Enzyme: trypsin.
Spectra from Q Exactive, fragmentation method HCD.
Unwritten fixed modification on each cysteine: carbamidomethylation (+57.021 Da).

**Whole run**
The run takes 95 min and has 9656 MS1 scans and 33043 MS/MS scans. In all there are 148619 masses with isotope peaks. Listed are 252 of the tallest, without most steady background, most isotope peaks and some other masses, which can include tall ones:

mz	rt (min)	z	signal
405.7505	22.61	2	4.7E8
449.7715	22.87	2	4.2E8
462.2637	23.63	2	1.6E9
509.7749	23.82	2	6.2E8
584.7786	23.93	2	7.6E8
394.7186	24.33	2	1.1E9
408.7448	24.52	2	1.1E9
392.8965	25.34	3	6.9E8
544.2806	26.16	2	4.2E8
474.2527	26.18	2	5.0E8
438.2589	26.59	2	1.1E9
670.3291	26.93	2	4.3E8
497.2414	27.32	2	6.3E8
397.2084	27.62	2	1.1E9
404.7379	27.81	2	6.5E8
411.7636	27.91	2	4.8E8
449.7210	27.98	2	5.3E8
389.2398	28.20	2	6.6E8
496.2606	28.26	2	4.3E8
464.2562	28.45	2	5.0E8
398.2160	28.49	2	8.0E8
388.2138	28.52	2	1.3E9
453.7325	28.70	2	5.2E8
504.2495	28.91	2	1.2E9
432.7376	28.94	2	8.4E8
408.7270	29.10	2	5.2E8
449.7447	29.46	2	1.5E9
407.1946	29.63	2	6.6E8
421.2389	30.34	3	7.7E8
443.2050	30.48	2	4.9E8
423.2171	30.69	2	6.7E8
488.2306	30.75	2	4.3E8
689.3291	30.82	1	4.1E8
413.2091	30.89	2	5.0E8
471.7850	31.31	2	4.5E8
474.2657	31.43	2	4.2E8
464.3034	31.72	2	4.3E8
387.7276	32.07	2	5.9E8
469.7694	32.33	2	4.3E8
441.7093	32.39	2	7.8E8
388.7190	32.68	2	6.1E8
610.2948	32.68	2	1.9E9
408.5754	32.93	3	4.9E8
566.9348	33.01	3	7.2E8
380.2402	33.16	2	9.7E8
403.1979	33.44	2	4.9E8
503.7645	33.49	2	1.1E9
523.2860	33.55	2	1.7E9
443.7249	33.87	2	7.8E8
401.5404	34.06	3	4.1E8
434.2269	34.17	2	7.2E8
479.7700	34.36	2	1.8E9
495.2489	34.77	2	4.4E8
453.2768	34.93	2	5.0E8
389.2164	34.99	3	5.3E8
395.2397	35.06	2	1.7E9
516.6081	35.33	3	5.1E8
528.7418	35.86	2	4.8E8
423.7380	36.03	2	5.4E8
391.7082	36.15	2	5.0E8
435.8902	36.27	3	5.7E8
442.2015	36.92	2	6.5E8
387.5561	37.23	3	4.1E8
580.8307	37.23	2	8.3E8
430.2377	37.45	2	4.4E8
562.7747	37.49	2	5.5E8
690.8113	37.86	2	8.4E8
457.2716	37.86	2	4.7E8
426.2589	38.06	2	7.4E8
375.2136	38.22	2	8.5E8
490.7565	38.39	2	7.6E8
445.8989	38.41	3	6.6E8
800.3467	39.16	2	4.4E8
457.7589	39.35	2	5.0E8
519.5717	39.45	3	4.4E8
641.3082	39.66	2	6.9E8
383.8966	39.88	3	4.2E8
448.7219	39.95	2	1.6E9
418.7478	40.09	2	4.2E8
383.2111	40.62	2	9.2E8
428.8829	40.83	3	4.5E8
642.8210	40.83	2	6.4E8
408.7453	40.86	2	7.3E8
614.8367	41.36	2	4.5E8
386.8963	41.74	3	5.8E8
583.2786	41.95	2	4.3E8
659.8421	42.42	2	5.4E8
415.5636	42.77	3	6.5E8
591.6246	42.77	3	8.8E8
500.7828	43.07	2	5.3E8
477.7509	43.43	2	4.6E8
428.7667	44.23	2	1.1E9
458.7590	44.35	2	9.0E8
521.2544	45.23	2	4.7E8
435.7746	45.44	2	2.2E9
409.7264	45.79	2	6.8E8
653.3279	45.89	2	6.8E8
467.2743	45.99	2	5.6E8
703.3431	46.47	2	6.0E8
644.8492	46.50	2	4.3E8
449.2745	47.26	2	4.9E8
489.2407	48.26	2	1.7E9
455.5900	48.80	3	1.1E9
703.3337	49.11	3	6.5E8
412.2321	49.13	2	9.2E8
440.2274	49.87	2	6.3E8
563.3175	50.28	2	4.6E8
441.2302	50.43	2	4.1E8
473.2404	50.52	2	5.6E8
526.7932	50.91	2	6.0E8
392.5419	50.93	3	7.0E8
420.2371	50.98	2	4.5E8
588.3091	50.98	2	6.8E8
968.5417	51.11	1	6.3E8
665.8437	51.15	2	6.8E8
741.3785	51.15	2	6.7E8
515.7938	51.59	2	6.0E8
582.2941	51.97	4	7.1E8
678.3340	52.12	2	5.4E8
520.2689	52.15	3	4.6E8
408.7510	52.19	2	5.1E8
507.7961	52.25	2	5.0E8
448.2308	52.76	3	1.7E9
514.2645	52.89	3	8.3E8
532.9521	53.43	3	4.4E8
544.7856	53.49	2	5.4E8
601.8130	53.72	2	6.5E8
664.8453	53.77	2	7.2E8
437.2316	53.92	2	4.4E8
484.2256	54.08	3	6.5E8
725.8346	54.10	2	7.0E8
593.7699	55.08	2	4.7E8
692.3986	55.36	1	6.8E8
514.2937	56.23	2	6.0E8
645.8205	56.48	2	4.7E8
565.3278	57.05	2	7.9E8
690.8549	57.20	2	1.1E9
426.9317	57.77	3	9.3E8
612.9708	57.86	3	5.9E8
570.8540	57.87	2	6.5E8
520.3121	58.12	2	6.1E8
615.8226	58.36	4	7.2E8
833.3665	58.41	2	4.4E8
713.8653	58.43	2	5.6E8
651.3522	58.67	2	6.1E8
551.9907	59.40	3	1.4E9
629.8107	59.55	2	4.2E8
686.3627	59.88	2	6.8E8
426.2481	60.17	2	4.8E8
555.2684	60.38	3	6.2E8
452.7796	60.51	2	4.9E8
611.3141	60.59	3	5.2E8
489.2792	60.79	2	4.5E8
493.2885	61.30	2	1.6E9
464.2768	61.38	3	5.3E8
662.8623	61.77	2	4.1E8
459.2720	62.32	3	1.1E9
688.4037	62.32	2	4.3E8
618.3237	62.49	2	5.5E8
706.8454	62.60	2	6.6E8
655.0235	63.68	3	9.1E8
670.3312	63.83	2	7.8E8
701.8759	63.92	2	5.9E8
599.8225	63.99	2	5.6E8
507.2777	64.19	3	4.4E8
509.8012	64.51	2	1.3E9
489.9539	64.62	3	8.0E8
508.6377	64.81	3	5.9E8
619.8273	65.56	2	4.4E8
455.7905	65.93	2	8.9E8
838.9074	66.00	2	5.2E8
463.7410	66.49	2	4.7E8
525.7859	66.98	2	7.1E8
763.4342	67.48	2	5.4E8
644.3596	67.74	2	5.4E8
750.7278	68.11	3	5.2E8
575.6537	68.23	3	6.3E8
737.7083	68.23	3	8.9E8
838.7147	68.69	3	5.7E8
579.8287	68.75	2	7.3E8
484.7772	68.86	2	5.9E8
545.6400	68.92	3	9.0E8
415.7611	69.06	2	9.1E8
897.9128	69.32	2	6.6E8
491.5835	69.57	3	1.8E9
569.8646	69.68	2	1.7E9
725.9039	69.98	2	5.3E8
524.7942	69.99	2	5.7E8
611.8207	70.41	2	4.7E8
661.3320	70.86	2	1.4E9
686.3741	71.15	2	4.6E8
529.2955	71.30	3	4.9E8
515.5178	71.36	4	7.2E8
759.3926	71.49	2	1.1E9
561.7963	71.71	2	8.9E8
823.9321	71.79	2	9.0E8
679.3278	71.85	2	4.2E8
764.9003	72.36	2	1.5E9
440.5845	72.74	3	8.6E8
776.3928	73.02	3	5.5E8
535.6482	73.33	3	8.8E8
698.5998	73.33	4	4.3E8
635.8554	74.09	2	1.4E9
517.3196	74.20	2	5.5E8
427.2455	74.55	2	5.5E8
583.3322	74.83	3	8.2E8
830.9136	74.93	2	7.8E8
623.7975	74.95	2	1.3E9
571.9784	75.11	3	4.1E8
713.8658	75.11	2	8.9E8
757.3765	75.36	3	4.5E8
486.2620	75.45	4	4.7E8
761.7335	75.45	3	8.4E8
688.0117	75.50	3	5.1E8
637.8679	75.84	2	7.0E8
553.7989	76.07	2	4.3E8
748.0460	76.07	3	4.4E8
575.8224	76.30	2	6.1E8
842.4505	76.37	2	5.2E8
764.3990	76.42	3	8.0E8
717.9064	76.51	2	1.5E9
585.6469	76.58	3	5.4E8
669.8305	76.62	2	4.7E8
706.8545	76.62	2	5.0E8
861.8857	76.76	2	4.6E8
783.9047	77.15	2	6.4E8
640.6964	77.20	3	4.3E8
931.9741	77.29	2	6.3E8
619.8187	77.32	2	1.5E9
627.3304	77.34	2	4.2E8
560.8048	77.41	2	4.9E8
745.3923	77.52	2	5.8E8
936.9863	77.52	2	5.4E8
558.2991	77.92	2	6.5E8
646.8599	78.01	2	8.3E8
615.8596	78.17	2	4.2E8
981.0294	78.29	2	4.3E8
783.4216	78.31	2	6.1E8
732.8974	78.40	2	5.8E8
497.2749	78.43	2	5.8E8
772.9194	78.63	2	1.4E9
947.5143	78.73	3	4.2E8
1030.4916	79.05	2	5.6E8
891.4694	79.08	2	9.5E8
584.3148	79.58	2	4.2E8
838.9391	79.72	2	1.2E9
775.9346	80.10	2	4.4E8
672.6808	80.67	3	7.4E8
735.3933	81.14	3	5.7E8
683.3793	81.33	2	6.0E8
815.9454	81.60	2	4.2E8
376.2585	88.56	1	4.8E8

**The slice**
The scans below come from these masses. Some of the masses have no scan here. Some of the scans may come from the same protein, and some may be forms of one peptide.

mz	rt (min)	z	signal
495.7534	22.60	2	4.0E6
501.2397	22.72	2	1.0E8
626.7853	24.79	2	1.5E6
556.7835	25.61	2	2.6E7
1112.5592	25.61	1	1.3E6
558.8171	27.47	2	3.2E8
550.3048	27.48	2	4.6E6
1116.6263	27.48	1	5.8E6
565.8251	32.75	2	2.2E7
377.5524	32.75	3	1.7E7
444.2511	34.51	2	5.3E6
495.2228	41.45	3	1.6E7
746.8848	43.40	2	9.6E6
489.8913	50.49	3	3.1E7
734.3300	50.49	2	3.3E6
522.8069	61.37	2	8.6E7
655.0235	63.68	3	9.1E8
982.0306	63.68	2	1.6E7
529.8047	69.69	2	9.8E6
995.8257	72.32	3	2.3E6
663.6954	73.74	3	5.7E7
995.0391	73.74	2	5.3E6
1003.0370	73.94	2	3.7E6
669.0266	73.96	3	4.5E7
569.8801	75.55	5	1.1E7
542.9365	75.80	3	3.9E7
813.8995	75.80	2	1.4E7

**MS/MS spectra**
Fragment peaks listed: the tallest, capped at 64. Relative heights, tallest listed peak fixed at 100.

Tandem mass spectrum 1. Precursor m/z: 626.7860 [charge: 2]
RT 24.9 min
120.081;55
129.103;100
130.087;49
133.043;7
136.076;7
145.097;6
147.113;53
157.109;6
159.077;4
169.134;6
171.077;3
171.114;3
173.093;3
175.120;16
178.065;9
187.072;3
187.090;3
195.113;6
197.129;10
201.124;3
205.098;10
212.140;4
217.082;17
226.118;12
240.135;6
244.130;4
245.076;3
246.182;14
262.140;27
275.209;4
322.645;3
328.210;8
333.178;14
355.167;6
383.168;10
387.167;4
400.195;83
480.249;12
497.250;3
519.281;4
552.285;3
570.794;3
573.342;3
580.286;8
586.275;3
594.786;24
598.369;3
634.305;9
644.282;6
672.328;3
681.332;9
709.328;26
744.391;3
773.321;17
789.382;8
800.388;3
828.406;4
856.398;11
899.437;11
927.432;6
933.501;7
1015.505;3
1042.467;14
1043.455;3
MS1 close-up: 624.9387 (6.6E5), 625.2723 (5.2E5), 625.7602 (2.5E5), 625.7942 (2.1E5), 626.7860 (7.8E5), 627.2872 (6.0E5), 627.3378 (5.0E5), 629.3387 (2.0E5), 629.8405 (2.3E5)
Interpreted peaks:
y1-H2O: 129.10
b3: 400.20
immonium F: 120.08
y1: 147.11
y1-NH3: 130.09
y2: 262.14
b6-CH4SO: 709.33
prec-CH4SO²⁺: 594.79
b6: 773.32
b9-CH4SO: 1042.47
y3: 333.18
y4: 480.25
b7-CH4SO: 856.40
b3-NH3: 383.17
b5-CH4SO: 580.29
y7-CH4SO: 789.38
b5: 644.28
b8-CH4SO: 927.43
y2-H2O: 244.13
internal-AD-CO: 159.08
b6²⁺: 387.17
internal-AD: 187.07
b5²⁺: 322.65
b4: 497.25
Possible sequences:
  RQDPM[+15.9949]EFADK (99%)

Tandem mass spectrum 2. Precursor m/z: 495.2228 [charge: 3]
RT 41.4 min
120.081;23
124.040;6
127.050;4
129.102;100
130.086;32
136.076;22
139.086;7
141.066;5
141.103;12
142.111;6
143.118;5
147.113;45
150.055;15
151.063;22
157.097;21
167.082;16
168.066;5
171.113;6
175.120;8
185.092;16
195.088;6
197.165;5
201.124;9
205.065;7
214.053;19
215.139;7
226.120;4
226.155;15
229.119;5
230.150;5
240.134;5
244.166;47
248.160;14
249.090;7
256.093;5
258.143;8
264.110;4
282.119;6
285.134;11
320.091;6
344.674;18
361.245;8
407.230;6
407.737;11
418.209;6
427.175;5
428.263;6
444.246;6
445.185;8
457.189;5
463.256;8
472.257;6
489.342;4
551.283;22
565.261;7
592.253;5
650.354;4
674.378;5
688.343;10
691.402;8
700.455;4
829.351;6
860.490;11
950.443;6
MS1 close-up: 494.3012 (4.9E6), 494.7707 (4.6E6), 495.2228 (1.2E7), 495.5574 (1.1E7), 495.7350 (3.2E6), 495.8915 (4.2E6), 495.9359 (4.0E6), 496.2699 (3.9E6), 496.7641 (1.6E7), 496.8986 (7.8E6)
Interpreted peaks:
y1-H2O: 129.10
y2: 244.17
y1: 147.11
y1-NH3: 130.09
immonium F: 120.08
immonium Y: 136.08
y5: 551.28
y6²⁺: 344.67
b2-CH4SO: 185.09
y2-H2O: 226.16
y6: 688.34
internal-HGSY: 445.19
b2: 249.09
y8: 950.44
y3: 407.23
internal-HGS: 282.12
y7²⁺: 418.21
internal-M[+15.9949]GD: 320.09
internal-HGS-H2O: 264.11
Possible sequences:
  TM[+15.9949]GDIDFHGSYPK (99%)

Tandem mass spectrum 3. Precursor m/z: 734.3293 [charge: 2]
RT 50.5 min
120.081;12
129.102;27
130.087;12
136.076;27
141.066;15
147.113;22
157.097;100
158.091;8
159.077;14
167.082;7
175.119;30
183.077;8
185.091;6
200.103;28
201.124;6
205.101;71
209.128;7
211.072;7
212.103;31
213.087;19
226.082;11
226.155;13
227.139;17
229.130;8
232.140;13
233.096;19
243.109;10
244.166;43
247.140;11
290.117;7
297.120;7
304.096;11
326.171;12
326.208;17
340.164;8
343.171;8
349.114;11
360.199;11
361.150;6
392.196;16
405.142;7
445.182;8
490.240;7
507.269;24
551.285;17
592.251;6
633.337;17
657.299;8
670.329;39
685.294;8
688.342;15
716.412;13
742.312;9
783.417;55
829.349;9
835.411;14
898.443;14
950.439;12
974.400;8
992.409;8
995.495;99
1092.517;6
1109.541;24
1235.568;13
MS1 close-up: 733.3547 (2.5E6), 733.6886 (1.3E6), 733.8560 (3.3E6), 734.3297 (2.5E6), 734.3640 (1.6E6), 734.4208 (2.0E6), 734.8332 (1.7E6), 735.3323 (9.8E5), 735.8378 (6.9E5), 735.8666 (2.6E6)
Relative to scan 2, this peptide measures about 16.00 Da lighter. Shared peaks include scan 2's y1, y2, y5, y6 and y8.
Interpreted peaks:
a2: 205.10
y2: 244.17
y6-H2O: 670.33
immonium Y: 136.08
y1-H2O: 129.10
y1: 147.11
b2: 233.10
y5: 551.29
y2-NH3: 227.14
y6: 688.34
y7: 835.41
y11: 1235.57
y2-H2O: 226.16
y8: 950.44
y1-NH3: 130.09
immonium F: 120.08
internal-MGD: 304.10
internal-HGSY: 445.18
b9: 974.40
b4: 405.14
b3: 290.12
Possible sequences:
  TMGDIDFHGSYPK (90%)
Looks chimeric with: GTAQNPDIYFQGR (2+, m/z 733.86): b2 159.08, y1 175.12, y2 232.14, y3 360.20, y4 507.27, y6 783.42, y7 898.44, y8 995.50, y9 1109.54

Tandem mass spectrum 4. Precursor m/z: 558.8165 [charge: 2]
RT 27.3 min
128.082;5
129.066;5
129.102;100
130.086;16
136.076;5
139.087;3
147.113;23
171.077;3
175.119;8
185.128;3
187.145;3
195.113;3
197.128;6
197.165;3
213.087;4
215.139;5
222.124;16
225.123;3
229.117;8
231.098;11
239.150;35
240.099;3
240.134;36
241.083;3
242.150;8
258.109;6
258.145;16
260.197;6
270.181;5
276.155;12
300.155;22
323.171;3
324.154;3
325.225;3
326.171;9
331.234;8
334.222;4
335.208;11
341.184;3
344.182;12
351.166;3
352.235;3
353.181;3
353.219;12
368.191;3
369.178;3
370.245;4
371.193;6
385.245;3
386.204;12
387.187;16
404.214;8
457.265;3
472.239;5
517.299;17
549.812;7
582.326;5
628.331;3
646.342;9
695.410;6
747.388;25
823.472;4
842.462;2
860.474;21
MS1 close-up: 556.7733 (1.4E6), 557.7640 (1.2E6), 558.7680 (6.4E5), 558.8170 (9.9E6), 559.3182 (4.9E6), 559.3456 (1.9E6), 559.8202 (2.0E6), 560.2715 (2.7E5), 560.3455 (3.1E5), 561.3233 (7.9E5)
Interpreted peaks:
y1-H2O: 129.10
b2-NH3: 240.13
b2-H2O: 239.15
y6: 747.39
y1: 147.11
y7: 860.47
y4: 517.30
y1-NH3: 130.09
y3-NH3: 387.19
y2-H2O: 258.15
y2: 276.16
b3-NH3: 353.22
y3-H2O: 386.20
internal-LTE: 344.18
internal-TE: 231.10
internal-LTE-H2O: 326.17
y5: 646.34
y3: 404.21
internal-LQ: 242.15
prec-H2O²⁺: 549.81
internal-LT-H2O: 197.13
internal-ELQ: 371.19
internal-QE: 258.11
b6-H2O: 695.41
b5-H2O: 582.33
internal-LT: 215.14
internal-TELQ: 472.24
b7-H2O: 823.47
b3: 370.25
internal-TE-H2O: 213.09
internal-LT-CO: 187.15
y5-H2O: 628.33
b3-H2O: 352.24
internal-ELQ-H2O: 353.18
internal-LTEL: 457.27
internal-QE-H2O: 240.10
y7-H2O: 842.46
Possible sequences:
  QKLTELQEK (99%)

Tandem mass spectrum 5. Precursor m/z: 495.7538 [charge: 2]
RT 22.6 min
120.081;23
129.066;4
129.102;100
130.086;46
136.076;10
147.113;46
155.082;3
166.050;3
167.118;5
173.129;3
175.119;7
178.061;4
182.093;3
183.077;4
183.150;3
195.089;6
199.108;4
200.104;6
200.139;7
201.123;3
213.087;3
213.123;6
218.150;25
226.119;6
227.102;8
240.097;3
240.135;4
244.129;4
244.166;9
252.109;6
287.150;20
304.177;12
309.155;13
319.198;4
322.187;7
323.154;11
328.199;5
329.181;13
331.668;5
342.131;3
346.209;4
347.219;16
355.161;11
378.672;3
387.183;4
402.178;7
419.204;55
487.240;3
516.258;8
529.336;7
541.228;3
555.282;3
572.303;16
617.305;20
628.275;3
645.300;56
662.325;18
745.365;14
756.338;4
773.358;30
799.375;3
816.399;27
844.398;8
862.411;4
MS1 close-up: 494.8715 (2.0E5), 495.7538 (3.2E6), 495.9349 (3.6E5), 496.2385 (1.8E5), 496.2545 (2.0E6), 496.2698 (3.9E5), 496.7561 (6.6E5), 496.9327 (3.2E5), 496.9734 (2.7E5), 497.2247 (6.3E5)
Interpreted peaks:
y1-H2O: 129.10
b5: 645.30
b3: 419.20
y1: 147.11
y1-NH3: 130.09
b6: 773.36
a7: 816.40
y2: 218.15
immonium F: 120.08
a5: 617.31
b2-NH3: 287.15
y5: 572.30
a6: 745.37
y3-NH3: 329.18
b2: 304.18
b5²⁺: 323.15
internal-PEQ: 355.16
b7: 844.40
b4: 516.26
internal-PE: 227.10
b3-NH3: 402.18
y2-H2O: 200.14
internal-QA: 200.10
y3-H2O: 328.20
y3: 346.21
internal-PE-CO: 199.11
b6²⁺: 387.18
b6-NH3: 756.34
y2-NH3: 201.12
y5-NH3: 555.28
b5-NH3: 628.28
internal-DPE: 342.13
b6-NH3²⁺: 378.67
internal-DP: 213.09
prec-NH3²⁺: 487.24
Possible sequences:
  FRDPEQAK (99%)

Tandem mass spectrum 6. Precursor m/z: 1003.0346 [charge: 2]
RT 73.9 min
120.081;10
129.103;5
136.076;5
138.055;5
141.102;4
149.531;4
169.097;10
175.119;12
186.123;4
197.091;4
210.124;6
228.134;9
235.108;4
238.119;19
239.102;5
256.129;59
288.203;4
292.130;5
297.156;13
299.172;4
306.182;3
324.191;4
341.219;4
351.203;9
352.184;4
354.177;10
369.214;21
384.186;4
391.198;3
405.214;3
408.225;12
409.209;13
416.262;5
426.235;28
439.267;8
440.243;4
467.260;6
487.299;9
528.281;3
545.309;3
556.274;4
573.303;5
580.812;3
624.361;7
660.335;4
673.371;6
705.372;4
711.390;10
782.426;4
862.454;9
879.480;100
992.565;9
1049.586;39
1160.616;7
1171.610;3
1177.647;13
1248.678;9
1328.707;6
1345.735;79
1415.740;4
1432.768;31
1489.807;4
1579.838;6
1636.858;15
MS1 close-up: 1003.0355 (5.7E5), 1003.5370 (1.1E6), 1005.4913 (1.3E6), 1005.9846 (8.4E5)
Interpreted peaks:
y8: 879.48
y13: 1345.74
b2: 256.13
y10: 1049.59
y14: 1432.77
b4: 426.24
b3: 369.21
b2-H2O: 238.12
y16: 1636.86
internal-PAQ: 297.16
y11: 1177.65
b4-NH3: 409.21
y1: 175.12
b4-H2O: 408.23
y6: 711.39
internal-PAQG: 354.18
immonium F: 120.08
internal-PA: 169.10
y12: 1248.68
y9: 992.57
y4: 487.30
y8-NH3: 862.45
a2: 228.13
b3-H2O: 351.20
y5: 624.36
y11-NH3: 1160.62
y15: 1579.84
y13²⁺: 673.37
y13-NH3: 1328.71
internal-PAQGL: 467.26
b5: 573.30
internal-GFS: 292.13
b2-NH3: 239.10
y3: 416.26
internal-FS: 235.11
y7: 782.43
b3-NH3: 352.18
a3: 341.22
y2: 288.20
internal-QGL: 299.17
internal-PA-CO: 141.10
b5-NH3: 556.27
y14-NH3: 1415.74
internal-SPAQ: 384.19
b6: 660.34
a5: 545.31
y11-NH3²⁺: 580.81
internal-LGFS: 405.21
Possible sequences:
  [+42.0106]-VNLGFSPAQGLPASHAQLR (75%)
  none of these (25%)

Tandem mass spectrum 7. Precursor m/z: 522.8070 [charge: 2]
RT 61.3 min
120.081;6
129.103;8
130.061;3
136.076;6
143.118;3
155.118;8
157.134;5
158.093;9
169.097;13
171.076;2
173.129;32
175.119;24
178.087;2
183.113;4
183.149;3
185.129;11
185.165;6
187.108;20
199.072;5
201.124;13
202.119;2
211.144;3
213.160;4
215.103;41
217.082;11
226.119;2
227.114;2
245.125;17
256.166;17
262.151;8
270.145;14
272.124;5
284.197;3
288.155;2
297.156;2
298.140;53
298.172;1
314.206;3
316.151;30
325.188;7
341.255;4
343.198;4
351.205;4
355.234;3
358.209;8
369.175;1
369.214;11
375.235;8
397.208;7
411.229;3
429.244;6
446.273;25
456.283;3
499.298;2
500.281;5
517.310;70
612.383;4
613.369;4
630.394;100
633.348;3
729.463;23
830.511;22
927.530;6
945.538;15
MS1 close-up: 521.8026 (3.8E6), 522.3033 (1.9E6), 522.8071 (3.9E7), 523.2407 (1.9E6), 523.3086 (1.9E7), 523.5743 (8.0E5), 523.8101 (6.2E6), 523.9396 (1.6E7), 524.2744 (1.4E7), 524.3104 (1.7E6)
Interpreted peaks:
y6: 630.39
y5: 517.31
b3-H2O: 298.14
b2: 215.10
internal-TV-CO: 173.13
b3: 316.15
y4: 446.27
y1: 175.12
y7: 729.46
y8: 830.51
a2: 187.11
y2-NH3: 245.13
internal-IAA: 256.17
y9: 945.54
internal-TV: 201.12
internal-IA: 185.13
internal-DT: 217.08
y1-NH3: 158.09
y2: 262.15
y3: 375.24
y3-NH3: 358.21
b4-H2O: 397.21
y4-NH3: 429.24
y9-H2O: 927.53
internal-VI-CO: 185.17
internal-DT-H2O: 199.07
internal-IA-CO: 157.13
y5-NH3: 500.28
internal-TV-H2O: 183.11
internal-VI: 213.16
internal-AALS: 343.20
y6-H2O: 612.38
y6-NH3: 613.37
internal-VIA: 284.20
internal-VIAA: 355.23
internal-TVI: 314.21
a3: 288.16
y5-H2O: 499.30
Possible sequences:
  VDTVIAALSR (99%)

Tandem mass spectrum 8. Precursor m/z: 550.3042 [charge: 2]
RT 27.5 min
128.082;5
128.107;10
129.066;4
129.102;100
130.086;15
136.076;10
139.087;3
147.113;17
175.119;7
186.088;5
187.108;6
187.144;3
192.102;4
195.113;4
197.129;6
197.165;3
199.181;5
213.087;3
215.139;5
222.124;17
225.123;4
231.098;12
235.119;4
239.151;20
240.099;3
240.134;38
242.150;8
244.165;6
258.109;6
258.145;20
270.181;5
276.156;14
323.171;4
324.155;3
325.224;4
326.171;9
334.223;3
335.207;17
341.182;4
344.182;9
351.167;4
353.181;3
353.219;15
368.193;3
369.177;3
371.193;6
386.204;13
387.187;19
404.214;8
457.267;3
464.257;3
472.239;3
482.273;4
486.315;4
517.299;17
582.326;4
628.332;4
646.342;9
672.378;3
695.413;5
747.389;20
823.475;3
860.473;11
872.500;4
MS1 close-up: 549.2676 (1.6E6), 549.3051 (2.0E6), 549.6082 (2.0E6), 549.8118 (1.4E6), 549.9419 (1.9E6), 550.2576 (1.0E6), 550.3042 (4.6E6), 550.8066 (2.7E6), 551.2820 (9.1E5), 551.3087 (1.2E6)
Against scan 4, this peptide measures about 17.02 Da lighter. Recurring here: that scan's y1, y2, y3, y4, y5, y6 and y7. Shifted by that mass: that scan's b3 to 353.22.
Interpreted peaks:
y1-H2O: 129.10
b2: 240.13
y6: 747.39
y2-H2O: 258.15
y3-NH3: 387.19
y1: 147.11
b2-H2O: 222.12
y4: 517.30
b3-H2O: 335.21
y1-NH3: 130.09
b3: 353.22
y2: 276.16
y3-H2O: 386.20
internal-TE: 231.10
y7: 860.47
y5: 646.34
internal-LTE: 344.18
internal-LTE-H2O: 326.17
internal-LQ: 242.15
y3: 404.21
internal-QE: 258.11
internal-LT-H2O: 197.13
internal-ELQ: 371.19
internal-LT: 215.14
a3: 325.22
y5-H2O: 628.33
internal-TELQ: 472.24
internal-QE-H2O: 240.10
internal-LT-CO: 187.14
internal-ELQ-H2O: 353.18
internal-LTEL: 457.27
internal-TE-H2O: 213.09
Possible sequences:
  [-17.0265]-QKLTELQEK (99%)

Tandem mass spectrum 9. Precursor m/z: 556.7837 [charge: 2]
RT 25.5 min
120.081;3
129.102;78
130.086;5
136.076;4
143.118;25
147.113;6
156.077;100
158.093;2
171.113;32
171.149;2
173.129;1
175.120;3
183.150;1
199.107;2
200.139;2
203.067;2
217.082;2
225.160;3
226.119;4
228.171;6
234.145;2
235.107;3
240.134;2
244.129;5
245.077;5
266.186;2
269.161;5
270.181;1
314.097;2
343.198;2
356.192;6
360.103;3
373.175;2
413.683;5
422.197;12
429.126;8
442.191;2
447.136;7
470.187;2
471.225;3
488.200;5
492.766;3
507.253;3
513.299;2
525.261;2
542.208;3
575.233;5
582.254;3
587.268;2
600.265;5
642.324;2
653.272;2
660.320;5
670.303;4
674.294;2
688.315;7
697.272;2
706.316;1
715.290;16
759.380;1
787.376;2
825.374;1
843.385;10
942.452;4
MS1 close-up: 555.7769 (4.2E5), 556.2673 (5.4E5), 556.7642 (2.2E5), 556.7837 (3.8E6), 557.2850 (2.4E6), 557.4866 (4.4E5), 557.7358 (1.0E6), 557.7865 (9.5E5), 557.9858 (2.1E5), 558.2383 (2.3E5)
Interpreted peaks:
y1: 156.08
b2: 171.11
a2: 143.12
y6: 715.29
y7²⁺: 422.20
y7: 843.39
internal-DEDS: 447.14
internal-VK: 228.17
y3: 356.19
internal-KDED: 488.20
internal-DE: 245.08
y7-NH3²⁺: 413.68
y2: 269.16
y5: 600.27
internal-KD: 244.13
y8: 942.45
internal-DED: 360.10
y4: 471.23
y5-H2O: 582.25
y9²⁺: 507.25
internal-VKD: 343.20
internal-KDE: 373.18
internal-DS: 203.07
b5: 513.30
y6-H2O: 697.27
internal-DE-CO: 217.08
b3: 270.18
y7-H2O: 825.37
Possible sequences:
  VAVKDEDSIH (99%)

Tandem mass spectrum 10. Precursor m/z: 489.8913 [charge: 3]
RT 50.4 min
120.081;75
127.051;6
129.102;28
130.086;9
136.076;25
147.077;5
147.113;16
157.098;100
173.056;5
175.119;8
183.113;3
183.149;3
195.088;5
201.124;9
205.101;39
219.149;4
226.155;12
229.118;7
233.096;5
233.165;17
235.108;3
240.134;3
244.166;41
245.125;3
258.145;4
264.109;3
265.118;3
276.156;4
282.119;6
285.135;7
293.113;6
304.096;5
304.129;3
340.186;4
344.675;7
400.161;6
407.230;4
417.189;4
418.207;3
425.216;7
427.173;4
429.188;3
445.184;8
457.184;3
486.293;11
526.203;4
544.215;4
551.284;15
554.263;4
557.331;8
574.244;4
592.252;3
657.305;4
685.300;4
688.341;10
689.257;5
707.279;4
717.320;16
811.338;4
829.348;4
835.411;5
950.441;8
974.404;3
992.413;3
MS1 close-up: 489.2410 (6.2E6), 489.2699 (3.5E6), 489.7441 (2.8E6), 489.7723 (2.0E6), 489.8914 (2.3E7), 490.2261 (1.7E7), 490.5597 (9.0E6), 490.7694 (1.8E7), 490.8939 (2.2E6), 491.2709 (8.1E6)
The same neutral mass as scan 3, at another charge and at about the same time. Shared peaks include that scan's b2, b9, y1, y2, y5, y6, y7 and y8.
Interpreted peaks:
immonium F: 120.08
y2: 244.17
a2: 205.10
y1-H2O: 129.10
immonium Y: 136.08
y1: 147.11
y5: 551.28
y2-H2O: 226.16
y6: 688.34
internal-DI-CO: 201.12
y1-NH3: 130.09
internal-HGSY: 445.18
y8: 950.44
internal-FH: 285.14
y6²⁺: 344.68
internal-DI: 229.12
internal-HGS: 282.12
internal-DFH: 400.16
internal-HG: 195.09
internal-MGD: 304.10
y7: 835.41
b2: 233.10
internal-GD: 173.06
y3: 407.23
internal-HGS-H2O: 264.11
internal-DFHG: 457.18
internal-FHGS: 429.19
b9: 974.40
y7²⁺: 418.21
Possible sequences:
  TMGDIDFHGSYPK (99%)

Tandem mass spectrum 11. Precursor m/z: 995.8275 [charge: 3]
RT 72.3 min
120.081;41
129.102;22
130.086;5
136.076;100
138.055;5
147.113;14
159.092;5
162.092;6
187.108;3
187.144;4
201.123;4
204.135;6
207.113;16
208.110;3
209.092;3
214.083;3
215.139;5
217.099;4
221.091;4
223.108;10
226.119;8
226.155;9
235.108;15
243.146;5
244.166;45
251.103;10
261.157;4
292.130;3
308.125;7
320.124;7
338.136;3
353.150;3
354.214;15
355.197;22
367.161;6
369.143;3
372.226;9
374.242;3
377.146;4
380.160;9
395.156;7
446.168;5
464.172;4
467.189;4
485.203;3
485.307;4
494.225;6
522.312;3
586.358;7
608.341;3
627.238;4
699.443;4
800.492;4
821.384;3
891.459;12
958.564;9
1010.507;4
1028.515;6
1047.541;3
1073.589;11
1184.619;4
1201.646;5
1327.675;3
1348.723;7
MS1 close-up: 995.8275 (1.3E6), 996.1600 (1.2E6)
Interpreted peaks:
immonium Y: 136.08
y2: 244.17
immonium F: 120.08
y1-H2O: 129.10
y3-NH3: 355.20
a2: 207.11
y3-H2O: 354.21
b2: 235.11
y1: 147.11
y10: 1073.59
internal-SY-CO: 223.11
internal-SY: 251.10
y2-H2O: 226.16
y3: 372.23
y9: 958.56
b3-H2O: 380.16
internal-QP: 226.12
y12: 1348.72
internal-SGY: 308.13
internal-YSSG: 395.16
internal-SYS-H2O: 320.12
y5: 586.36
y1-NH3: 130.09
internal-TL: 215.14
y11: 1201.65
internal-NK: 243.15
y4: 485.31
y11-NH3: 1184.62
internal-SL: 201.12
b2-H2O: 217.10
internal-GY: 221.09
internal-TL-CO: 187.14
y7: 800.49
b4-H2O: 467.19
y6: 699.44
b4: 485.20
internal-VS: 187.11
internal-SYS: 338.14
y19²⁺: 1047.54
Possible sequences:
  FSYSSGYVSLSSENKFQN[+0.9840]SATLTIQPK as its M+1 isotope (90%)

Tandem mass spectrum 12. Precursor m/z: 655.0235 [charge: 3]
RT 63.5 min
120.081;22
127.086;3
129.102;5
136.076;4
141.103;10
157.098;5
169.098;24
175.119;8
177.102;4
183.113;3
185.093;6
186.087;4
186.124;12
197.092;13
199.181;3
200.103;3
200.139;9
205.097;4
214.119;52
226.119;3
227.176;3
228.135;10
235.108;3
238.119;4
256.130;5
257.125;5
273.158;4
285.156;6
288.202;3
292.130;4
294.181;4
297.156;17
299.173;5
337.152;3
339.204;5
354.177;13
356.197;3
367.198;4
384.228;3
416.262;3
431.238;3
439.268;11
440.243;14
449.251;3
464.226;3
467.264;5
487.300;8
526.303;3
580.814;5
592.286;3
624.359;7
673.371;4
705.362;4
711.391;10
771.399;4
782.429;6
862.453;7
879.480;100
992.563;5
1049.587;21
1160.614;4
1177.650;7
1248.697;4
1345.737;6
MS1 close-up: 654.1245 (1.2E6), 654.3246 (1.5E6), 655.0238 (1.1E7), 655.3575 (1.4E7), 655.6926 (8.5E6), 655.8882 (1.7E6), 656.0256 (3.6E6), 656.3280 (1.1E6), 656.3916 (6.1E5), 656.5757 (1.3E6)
Interpreted peaks:
y8: 879.48
b2: 214.12
internal-PA: 169.10
immonium F: 120.08
y10: 1049.59
internal-PAQ: 297.16
y8²⁺: 440.24
b2-NH3: 197.09
internal-PAQG: 354.18
a2: 186.12
internal-NL: 228.14
internal-PA-CO: 141.10
y6: 711.39
internal-NL-CO: 200.14
y1: 175.12
y4: 487.30
y5: 624.36
y11: 1177.65
y8-NH3: 862.45
internal-SP: 185.09
y13: 1345.74
internal-NLG: 285.16
y7: 782.43
internal-SPA: 256.13
y9: 992.56
internal-PAQGL: 467.26
y11-NH3²⁺: 580.81
internal-SP-CO: 157.10
internal-QGL: 299.17
internal-AQG: 257.13
internal-GLPA: 339.20
internal-SPA-H2O: 238.12
internal-QG: 186.09
internal-GF: 205.10
internal-GFS: 292.13
y13²⁺: 673.37
y11-NH3: 1160.61
b4-NH3: 367.20
internal-GF-CO: 177.10
y2: 288.20
internal-PASHA: 464.23
internal-AQ: 200.10
internal-FS: 235.11
y6²⁺: 356.20
b4: 384.23
y3: 416.26
internal-PASHAQ: 592.29
y8-H2O²⁺: 431.24
Possible sequences:
  VNLGFSPAQGLPASHAQLR (99%)

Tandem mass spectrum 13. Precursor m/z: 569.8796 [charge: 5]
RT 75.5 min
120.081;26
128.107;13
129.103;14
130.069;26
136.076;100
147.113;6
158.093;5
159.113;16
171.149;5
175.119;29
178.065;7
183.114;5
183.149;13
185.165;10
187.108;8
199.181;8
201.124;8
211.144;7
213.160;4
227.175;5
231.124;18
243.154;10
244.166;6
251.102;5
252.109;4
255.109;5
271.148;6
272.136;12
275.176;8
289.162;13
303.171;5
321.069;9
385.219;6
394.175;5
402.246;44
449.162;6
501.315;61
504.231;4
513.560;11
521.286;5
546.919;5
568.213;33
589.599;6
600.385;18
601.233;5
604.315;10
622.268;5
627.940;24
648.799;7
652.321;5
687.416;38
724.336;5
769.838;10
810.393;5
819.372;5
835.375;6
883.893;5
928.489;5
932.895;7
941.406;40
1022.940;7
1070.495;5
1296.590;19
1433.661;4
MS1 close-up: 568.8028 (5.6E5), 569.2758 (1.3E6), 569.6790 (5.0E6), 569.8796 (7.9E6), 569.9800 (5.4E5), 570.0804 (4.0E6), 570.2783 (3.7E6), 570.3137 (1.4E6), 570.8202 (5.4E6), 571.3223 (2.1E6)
Interpreted peaks:
immonium Y: 136.08
y4: 501.32
y3: 402.25
b15²⁺: 941.41
y6: 687.42
b4-H2O: 568.21
y1: 175.12
b15³⁺: 627.94
y5: 600.39
internal-SV-CO: 159.11
y2: 289.16
internal-LP-CO: 183.15
y2-NH3: 272.14
b12³⁺: 513.56
internal-VL-CO: 185.17
b12²⁺: 769.84
y10²⁺: 604.32
b2: 321.07
internal-SV: 187.11
internal-LS: 201.12
b15-NH3²⁺: 932.90
b16²⁺: 1022.94
internal-LP: 211.14
b3: 449.16
y3-NH3: 385.22
b14³⁺: 589.60
b13²⁺: 819.37
y1-NH3: 158.09
internal-LS-H2O: 183.11
internal-PCVED: 601.23
b14²⁺: 883.89
internal-VL: 213.16
Possible sequences:
  CCKHPEAERLPCVEDYLSVVLNR as its M+1 isotope (99%)

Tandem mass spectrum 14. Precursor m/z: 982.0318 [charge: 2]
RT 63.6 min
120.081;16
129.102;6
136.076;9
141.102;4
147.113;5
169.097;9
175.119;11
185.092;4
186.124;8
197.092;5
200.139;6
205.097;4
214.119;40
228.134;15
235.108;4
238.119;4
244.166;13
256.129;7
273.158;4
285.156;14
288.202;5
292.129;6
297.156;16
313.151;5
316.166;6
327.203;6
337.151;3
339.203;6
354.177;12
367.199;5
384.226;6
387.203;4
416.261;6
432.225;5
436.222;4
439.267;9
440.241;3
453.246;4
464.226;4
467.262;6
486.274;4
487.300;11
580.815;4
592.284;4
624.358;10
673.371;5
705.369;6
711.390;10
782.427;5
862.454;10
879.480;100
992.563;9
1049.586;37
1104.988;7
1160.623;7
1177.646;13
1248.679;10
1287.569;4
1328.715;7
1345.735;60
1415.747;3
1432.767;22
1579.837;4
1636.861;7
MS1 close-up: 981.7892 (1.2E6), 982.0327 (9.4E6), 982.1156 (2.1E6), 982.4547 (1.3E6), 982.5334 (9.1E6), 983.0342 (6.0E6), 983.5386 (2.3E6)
The same neutral mass as scan 12, at another charge and at about the same time. The peaks in common include that scan's y6, y7, y8, y9, y10, y11, y13 and y13²⁺.
Interpreted peaks:
y8: 879.48
y13: 1345.74
b2: 214.12
y10: 1049.59
y14: 1432.77
immonium F: 120.08
internal-PAQ: 297.16
internal-NL: 228.13
internal-NLG: 285.16
y11: 1177.65
internal-PAQG: 354.18
y4: 487.30
y1: 175.12
y12: 1248.68
y8-NH3: 862.45
y5: 624.36
y6: 711.39
internal-PA: 169.10
y9: 992.56
a2: 186.12
y11-NH3: 1160.62
internal-SPA: 256.13
y16: 1636.86
y13-NH3: 1328.72
internal-GLPA: 339.20
internal-GFS: 292.13
internal-PAQGL: 467.26
internal-NL-CO: 200.14
b4: 384.23
b3: 327.20
y3: 416.26
b2-NH3: 197.09
y13²⁺: 673.37
b4-NH3: 367.20
y7: 782.43
internal-NLGF: 432.23
y2: 288.20
internal-FS: 235.11
internal-PASHAQ: 592.28
internal-PA-CO: 141.10
internal-SPA-H2O: 238.12
internal-PASHA: 464.23
y15: 1579.84
internal-SP: 185.09
y11-NH3²⁺: 580.82
internal-GF: 205.10
y14-NH3: 1415.75
Possible sequences:
  VNLGFSPAQGLPASHAQLR (99%)

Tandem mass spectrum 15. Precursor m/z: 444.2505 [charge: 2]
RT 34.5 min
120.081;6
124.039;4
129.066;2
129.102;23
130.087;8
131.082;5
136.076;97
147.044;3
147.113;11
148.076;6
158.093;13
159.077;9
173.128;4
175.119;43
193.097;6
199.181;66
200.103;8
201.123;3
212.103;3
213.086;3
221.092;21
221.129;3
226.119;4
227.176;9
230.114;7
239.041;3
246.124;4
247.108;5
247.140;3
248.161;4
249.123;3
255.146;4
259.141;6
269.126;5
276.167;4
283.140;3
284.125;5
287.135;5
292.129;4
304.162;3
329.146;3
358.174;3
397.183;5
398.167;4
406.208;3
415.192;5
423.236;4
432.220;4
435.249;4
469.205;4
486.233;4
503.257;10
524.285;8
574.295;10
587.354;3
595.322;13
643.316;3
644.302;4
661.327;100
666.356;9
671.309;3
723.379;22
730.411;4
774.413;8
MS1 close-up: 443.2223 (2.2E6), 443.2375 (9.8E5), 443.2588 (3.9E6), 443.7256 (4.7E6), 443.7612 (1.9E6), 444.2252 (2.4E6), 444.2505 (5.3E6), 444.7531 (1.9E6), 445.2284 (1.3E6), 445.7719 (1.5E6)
Interpreted peaks:
y6: 661.33
a2: 199.18
y1: 175.12
y1-NH3: 158.09
y4: 503.26
y5: 574.30
b2: 227.18
internal-SA: 159.08
internal-AQ: 200.10
y7: 774.41
internal-SAA: 230.11
internal-SA-CO: 131.08
y3-NH3: 415.19
y2-NH3: 287.14
prec-H2O²⁺: 435.25
y4-NH3: 486.23
internal-IS-CO: 173.13
y3: 432.22
y6-NH3: 644.30
internal-IS: 201.12
y6-H2O: 643.32
y2: 304.16
internal-SAA-H2O: 212.10
internal-SAAQ: 358.17
internal-AQE: 329.15
Possible sequences:
  LISAAQER (99%)

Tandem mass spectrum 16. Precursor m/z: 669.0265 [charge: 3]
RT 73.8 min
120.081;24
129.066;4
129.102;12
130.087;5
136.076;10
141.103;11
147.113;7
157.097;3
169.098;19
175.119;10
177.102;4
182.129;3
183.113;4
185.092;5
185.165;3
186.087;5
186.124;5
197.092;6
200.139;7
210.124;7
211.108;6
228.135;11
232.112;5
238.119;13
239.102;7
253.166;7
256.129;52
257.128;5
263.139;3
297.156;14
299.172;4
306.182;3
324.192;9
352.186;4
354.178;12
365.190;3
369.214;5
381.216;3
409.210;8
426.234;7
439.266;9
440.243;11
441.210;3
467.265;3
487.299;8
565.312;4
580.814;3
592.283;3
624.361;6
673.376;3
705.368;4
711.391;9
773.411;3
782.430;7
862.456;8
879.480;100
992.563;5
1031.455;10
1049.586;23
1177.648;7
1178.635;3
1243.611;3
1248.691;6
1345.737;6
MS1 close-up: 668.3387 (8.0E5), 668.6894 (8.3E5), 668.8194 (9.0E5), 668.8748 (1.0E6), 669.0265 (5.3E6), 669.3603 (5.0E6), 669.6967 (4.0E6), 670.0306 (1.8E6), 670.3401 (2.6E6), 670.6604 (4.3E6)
Compared with scan 14, this peptide measures about 42.01 Da heavier. Recurring here: that scan's y7, y8, y9, y10, y11, y12, y13 and y13²⁺. Shifted by that mass: scan 14's b2 to 256.13, b3 to 369.21, b4 to 426.23.
Interpreted peaks:
y8: 879.48
b2: 256.13
immonium F: 120.08
y10: 1049.59
internal-PA: 169.10
internal-PAQ: 297.16
b2-H2O: 238.12
internal-PAQG: 354.18
y8²⁺: 440.24
a2: 228.14
internal-PA-CO: 141.10
y1: 175.12
y6: 711.39
y4: 487.30
b4-NH3: 409.21
y8-NH3: 862.46
b2-NH3: 239.10
b4: 426.23
y11: 1177.65
y7: 782.43
y13: 1345.74
y5: 624.36
y12: 1248.69
internal-QG: 186.09
y9: 992.56
b3: 369.21
internal-SP: 185.09
internal-QGL: 299.17
b3-NH3: 352.19
y11-NH3²⁺: 580.81
internal-PAQGL: 467.27
internal-SP-CO: 157.10
y13²⁺: 673.38
internal-PASHAQ: 592.28
Possible sequences:
  [+42.0106]-VNLGFSPAQGLPASHAQLR (80%)
  none of these (20%)

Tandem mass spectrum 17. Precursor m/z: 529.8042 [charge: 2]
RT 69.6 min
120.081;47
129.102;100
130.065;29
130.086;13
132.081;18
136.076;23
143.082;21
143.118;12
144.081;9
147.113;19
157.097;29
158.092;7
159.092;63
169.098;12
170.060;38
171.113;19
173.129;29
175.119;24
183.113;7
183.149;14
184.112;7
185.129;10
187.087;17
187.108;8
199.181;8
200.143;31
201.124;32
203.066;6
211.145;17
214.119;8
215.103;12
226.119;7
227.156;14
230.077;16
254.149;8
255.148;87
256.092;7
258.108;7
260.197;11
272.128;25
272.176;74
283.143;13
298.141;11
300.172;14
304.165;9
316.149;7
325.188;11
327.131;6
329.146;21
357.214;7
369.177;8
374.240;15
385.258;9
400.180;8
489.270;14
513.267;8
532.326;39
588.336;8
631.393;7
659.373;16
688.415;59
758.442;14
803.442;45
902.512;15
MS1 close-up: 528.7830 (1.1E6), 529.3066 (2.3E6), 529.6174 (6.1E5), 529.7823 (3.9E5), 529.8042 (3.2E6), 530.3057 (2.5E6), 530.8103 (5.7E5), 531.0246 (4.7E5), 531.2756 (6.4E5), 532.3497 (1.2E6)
Interpreted peaks:
a2: 129.10
y2-NH3: 255.15
y6: 688.42
immonium F: 120.08
y7: 803.44
y4: 532.33
b2: 157.10
y1: 175.12
internal-LP: 211.15
y8: 902.51
internal-LP-CO: 183.15
internal-VD: 215.10
y3: 385.26
internal-GVF: 304.17
internal-VD-CO: 187.11
y1-NH3: 158.09
y5: 631.39
Possible sequences:
  GVVDGVFLPR (99%)

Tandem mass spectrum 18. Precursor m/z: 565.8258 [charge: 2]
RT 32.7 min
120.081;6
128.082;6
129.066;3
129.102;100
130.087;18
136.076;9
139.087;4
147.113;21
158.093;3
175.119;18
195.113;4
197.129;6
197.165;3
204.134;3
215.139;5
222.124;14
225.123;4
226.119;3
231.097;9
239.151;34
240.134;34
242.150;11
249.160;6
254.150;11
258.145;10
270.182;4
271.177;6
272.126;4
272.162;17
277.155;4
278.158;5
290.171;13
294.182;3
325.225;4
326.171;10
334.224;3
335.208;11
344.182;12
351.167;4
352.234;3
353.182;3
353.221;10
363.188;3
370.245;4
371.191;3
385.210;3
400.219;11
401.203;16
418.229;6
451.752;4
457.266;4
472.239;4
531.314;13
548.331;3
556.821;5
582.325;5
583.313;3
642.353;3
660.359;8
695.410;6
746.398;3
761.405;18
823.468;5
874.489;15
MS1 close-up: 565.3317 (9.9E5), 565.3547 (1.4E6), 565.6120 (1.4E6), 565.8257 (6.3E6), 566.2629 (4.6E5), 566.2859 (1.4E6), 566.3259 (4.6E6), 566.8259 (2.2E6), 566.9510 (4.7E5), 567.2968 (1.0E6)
Relative to scan 4, this peptide measures about 14.02 Da heavier. Recurring here: scan 4's b3 and y1. Moved by the same mass: scan 4's y2 to 290.17, y3 to 418.23, y4 to 531.31, y5 to 660.36, y6 to 761.41.
Interpreted peaks:
y1-H2O: 129.10
b2-H2O: 239.15
b2-NH3: 240.13
y1: 147.11
y6: 761.41
y1-NH3: 130.09
y2-H2O: 272.16
y3-NH3: 401.20
y7: 874.49
y4: 531.31
y2: 290.17
internal-LTE: 344.18
y3-H2O: 400.22
internal-LQ: 242.15
b3-NH3: 353.22
internal-LTE-H2O: 326.17
internal-TE: 231.10
y5: 660.36
b6-H2O: 695.41
internal-LT-H2O: 197.13
y3: 418.23
b5-H2O: 582.33
b7-H2O: 823.47
internal-LT: 215.14
prec-H2O²⁺: 556.82
internal-TELQ: 472.24
internal-LTEL: 457.27
b3: 370.25
internal-QE[+14.0157]: 272.13
internal-ELQ: 371.19
b3-H2O: 352.23
internal-ELQ-H2O: 353.18
y5-H2O: 642.35
b5-NH3: 583.31
internal-LQE[+14.0157]: 385.21
Possible sequences:
  QKLTELQE[+14.0157]K (90%)

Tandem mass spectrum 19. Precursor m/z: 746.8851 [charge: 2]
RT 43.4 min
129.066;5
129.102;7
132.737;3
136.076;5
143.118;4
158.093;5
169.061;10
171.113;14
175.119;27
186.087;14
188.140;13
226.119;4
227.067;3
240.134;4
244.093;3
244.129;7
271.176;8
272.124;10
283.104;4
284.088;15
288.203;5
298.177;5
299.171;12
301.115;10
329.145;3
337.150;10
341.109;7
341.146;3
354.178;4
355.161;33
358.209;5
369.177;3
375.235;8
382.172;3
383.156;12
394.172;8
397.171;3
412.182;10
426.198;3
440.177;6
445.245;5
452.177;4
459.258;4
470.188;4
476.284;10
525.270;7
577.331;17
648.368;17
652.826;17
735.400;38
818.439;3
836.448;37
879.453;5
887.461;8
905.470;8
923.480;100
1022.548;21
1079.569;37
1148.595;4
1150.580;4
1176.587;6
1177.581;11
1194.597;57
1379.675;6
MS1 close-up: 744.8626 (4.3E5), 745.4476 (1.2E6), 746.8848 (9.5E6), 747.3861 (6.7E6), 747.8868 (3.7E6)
Interpreted peaks:
y9: 923.48
y12: 1194.60
y7: 735.40
y8: 836.45
y11: 1079.57
y1: 175.12
y10: 1022.55
y6: 648.37
y13-H2O²⁺: 652.83
y5: 577.33
internal-GQ: 186.09
b2: 171.11
b3: 299.17
y12-NH3: 1177.58
internal-N[+0.9840]GV: 272.12
y4: 476.28
internal-GQN[+0.9840]: 301.12
y3: 375.24
a3: 271.18
y9-H2O: 905.47
internal-GVS: 244.13
y12-H2O: 1176.59
y14: 1379.68
y2: 288.20
y1-NH3: 158.09
y3-NH3: 358.21
a2: 143.12
internal-GVS-H2O: 226.12
y4-NH3: 459.26
internal-QN[+0.9840]: 244.09
y8-H2O: 818.44
b4-NH3: 397.17
Possible sequences:
  IGQN[+0.9840]GVSTSATTSLR (99%)

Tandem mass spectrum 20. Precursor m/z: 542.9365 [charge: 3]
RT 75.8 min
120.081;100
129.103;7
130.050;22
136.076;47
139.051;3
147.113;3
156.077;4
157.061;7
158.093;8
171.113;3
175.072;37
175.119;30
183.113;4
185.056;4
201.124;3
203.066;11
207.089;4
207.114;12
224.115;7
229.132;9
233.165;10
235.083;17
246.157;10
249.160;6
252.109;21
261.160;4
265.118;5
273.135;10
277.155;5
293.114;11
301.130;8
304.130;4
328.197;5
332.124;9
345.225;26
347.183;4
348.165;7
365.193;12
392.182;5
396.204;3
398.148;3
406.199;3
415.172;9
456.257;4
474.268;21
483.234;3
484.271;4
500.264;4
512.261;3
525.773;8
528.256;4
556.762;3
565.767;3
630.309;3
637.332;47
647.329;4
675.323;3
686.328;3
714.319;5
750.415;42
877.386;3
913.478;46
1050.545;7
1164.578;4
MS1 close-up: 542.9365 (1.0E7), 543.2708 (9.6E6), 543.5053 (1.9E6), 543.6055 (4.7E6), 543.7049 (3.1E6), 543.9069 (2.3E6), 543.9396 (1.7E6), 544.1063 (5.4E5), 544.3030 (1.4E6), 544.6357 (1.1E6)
Interpreted peaks:
immonium F: 120.08
immonium Y: 136.08
y5: 637.33
y7: 913.48
y6: 750.42
a2: 175.07
y1: 175.12
y3: 345.23
y4: 474.27
internal-NH: 252.11
internal-LNH: 365.19
internal-YE: 293.11
b2: 203.07
y2: 246.16
internal-FL-CO: 233.17
internal-HY-CO: 273.14
y2-NH3: 229.13
b3-H2O: 332.12
internal-NHY: 415.17
y1-NH3: 158.09
internal-HY: 301.13
y8²⁺: 525.77
y8: 1050.55
internal-NH-CO: 224.12
internal-YI-CO: 249.16
internal-YE-CO: 265.12
internal-YI: 277.16
b6: 714.32
y3-NH3: 328.20
internal-YEV: 392.18
y9: 1164.58
internal-LNHY: 528.26
internal-FL: 261.16
b2-H2O: 185.06
y4-H2O: 456.26
a6: 686.33
b7: 877.39
internal-IYE: 406.20
internal-FLNH: 512.26
internal-VA: 171.11
Possible sequences:
  DSFLNHYIYEVAR (99%)

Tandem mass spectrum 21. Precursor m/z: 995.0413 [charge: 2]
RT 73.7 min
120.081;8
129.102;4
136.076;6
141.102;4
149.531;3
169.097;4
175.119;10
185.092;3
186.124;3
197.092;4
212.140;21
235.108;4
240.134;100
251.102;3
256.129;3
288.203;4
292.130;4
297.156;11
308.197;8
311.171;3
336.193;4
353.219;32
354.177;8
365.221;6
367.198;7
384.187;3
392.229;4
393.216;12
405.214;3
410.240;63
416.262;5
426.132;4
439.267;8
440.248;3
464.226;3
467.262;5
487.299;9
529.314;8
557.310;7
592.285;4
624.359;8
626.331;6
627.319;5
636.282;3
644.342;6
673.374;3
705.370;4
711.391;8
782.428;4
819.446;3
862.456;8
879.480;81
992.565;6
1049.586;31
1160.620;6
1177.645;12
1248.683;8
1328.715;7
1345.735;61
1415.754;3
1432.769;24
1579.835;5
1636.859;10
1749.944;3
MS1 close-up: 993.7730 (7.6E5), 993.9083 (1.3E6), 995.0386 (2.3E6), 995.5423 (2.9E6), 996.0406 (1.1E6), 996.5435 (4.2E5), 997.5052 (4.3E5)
Compared with scan 14, this peptide measures about 26.02 Da heavier. Recurring here: scan 14's y10, y11, y12, y13, y13²⁺, y14, y15 and y16. Shifted by that mass: scan 14's b2 to 240.13, b3 to 353.22, b4 to 410.24.
Interpreted peaks:
b2: 240.13
y8: 879.48
b4: 410.24
y13: 1345.74
b3: 353.22
y10: 1049.59
y14: 1432.77
a2: 212.14
b4-NH3: 393.22
y11: 1177.65
internal-PAQ: 297.16
y16: 1636.86
y1: 175.12
y4: 487.30
internal-PAQG: 354.18
y6: 711.39
immonium F: 120.08
y12: 1248.68
a5: 529.31
y8-NH3: 862.46
y5: 624.36
b5: 557.31
y13-NH3: 1328.72
y9: 992.57
y11-NH3: 1160.62
b6-H2O: 626.33
b6: 644.34
y15: 1579.84
b6-NH3: 627.32
y3: 416.26
internal-PAQGL: 467.26
internal-PA-CO: 141.10
internal-PA: 169.10
internal-FS: 235.11
y7: 782.43
b4-H2O: 392.23
internal-GFS: 292.13
internal-PASHAQ: 592.29
y2: 288.20
b3-NH3: 336.19
y13²⁺: 673.37
internal-LGFS: 405.21
y17: 1749.94
internal-PASHA: 464.23
internal-SPAQ: 384.19
internal-SP: 185.09
internal-SPA: 256.13
Possible sequences:
  [+26.0157]-VNLGFSPAQGLPASHAQLR (85%)
  none of these (15%)

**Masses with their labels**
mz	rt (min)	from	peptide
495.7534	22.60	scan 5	FRDPEQAK
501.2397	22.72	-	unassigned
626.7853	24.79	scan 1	RQDPM[+15.9949]EFADK
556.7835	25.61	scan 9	VAVKDEDSIH
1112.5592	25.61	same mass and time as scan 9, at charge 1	VAVKDEDSIH
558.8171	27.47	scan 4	QKLTELQEK
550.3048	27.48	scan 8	[-17.0265]-QKLTELQEK
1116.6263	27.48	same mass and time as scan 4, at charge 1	QKLTELQEK
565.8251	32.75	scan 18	QKLTELQE[+14.0157]K
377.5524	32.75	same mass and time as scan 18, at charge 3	QKLTELQE[+14.0157]K
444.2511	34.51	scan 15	LISAAQER
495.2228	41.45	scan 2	TM[+15.9949]GDIDFHGSYPK
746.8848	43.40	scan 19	IGQN[+0.9840]GVSTSATTSLR
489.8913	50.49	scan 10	TMGDIDFHGSYPK
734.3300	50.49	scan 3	TMGDIDFHGSYPK
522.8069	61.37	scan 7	VDTVIAALSR
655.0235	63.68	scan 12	VNLGFSPAQGLPASHAQLR
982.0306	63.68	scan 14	VNLGFSPAQGLPASHAQLR
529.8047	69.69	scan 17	GVVDGVFLPR
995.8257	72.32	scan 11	FSYSSGYVSLSSENKFQN[+0.9840]SATLTIQPK as its M+1 isotope
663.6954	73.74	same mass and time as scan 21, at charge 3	[+26.0157]-VNLGFSPAQGLPASHAQLR
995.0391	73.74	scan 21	[+26.0157]-VNLGFSPAQGLPASHAQLR
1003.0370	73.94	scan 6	[+42.0106]-VNLGFSPAQGLPASHAQLR (uncertain)
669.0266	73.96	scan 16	[+42.0106]-VNLGFSPAQGLPASHAQLR (uncertain)
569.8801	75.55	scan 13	CCKHPEAERLPCVEDYLSVVLNR as its M+1 isotope
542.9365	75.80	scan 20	DSFLNHYIYEVAR
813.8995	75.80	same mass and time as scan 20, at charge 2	DSFLNHYIYEVAR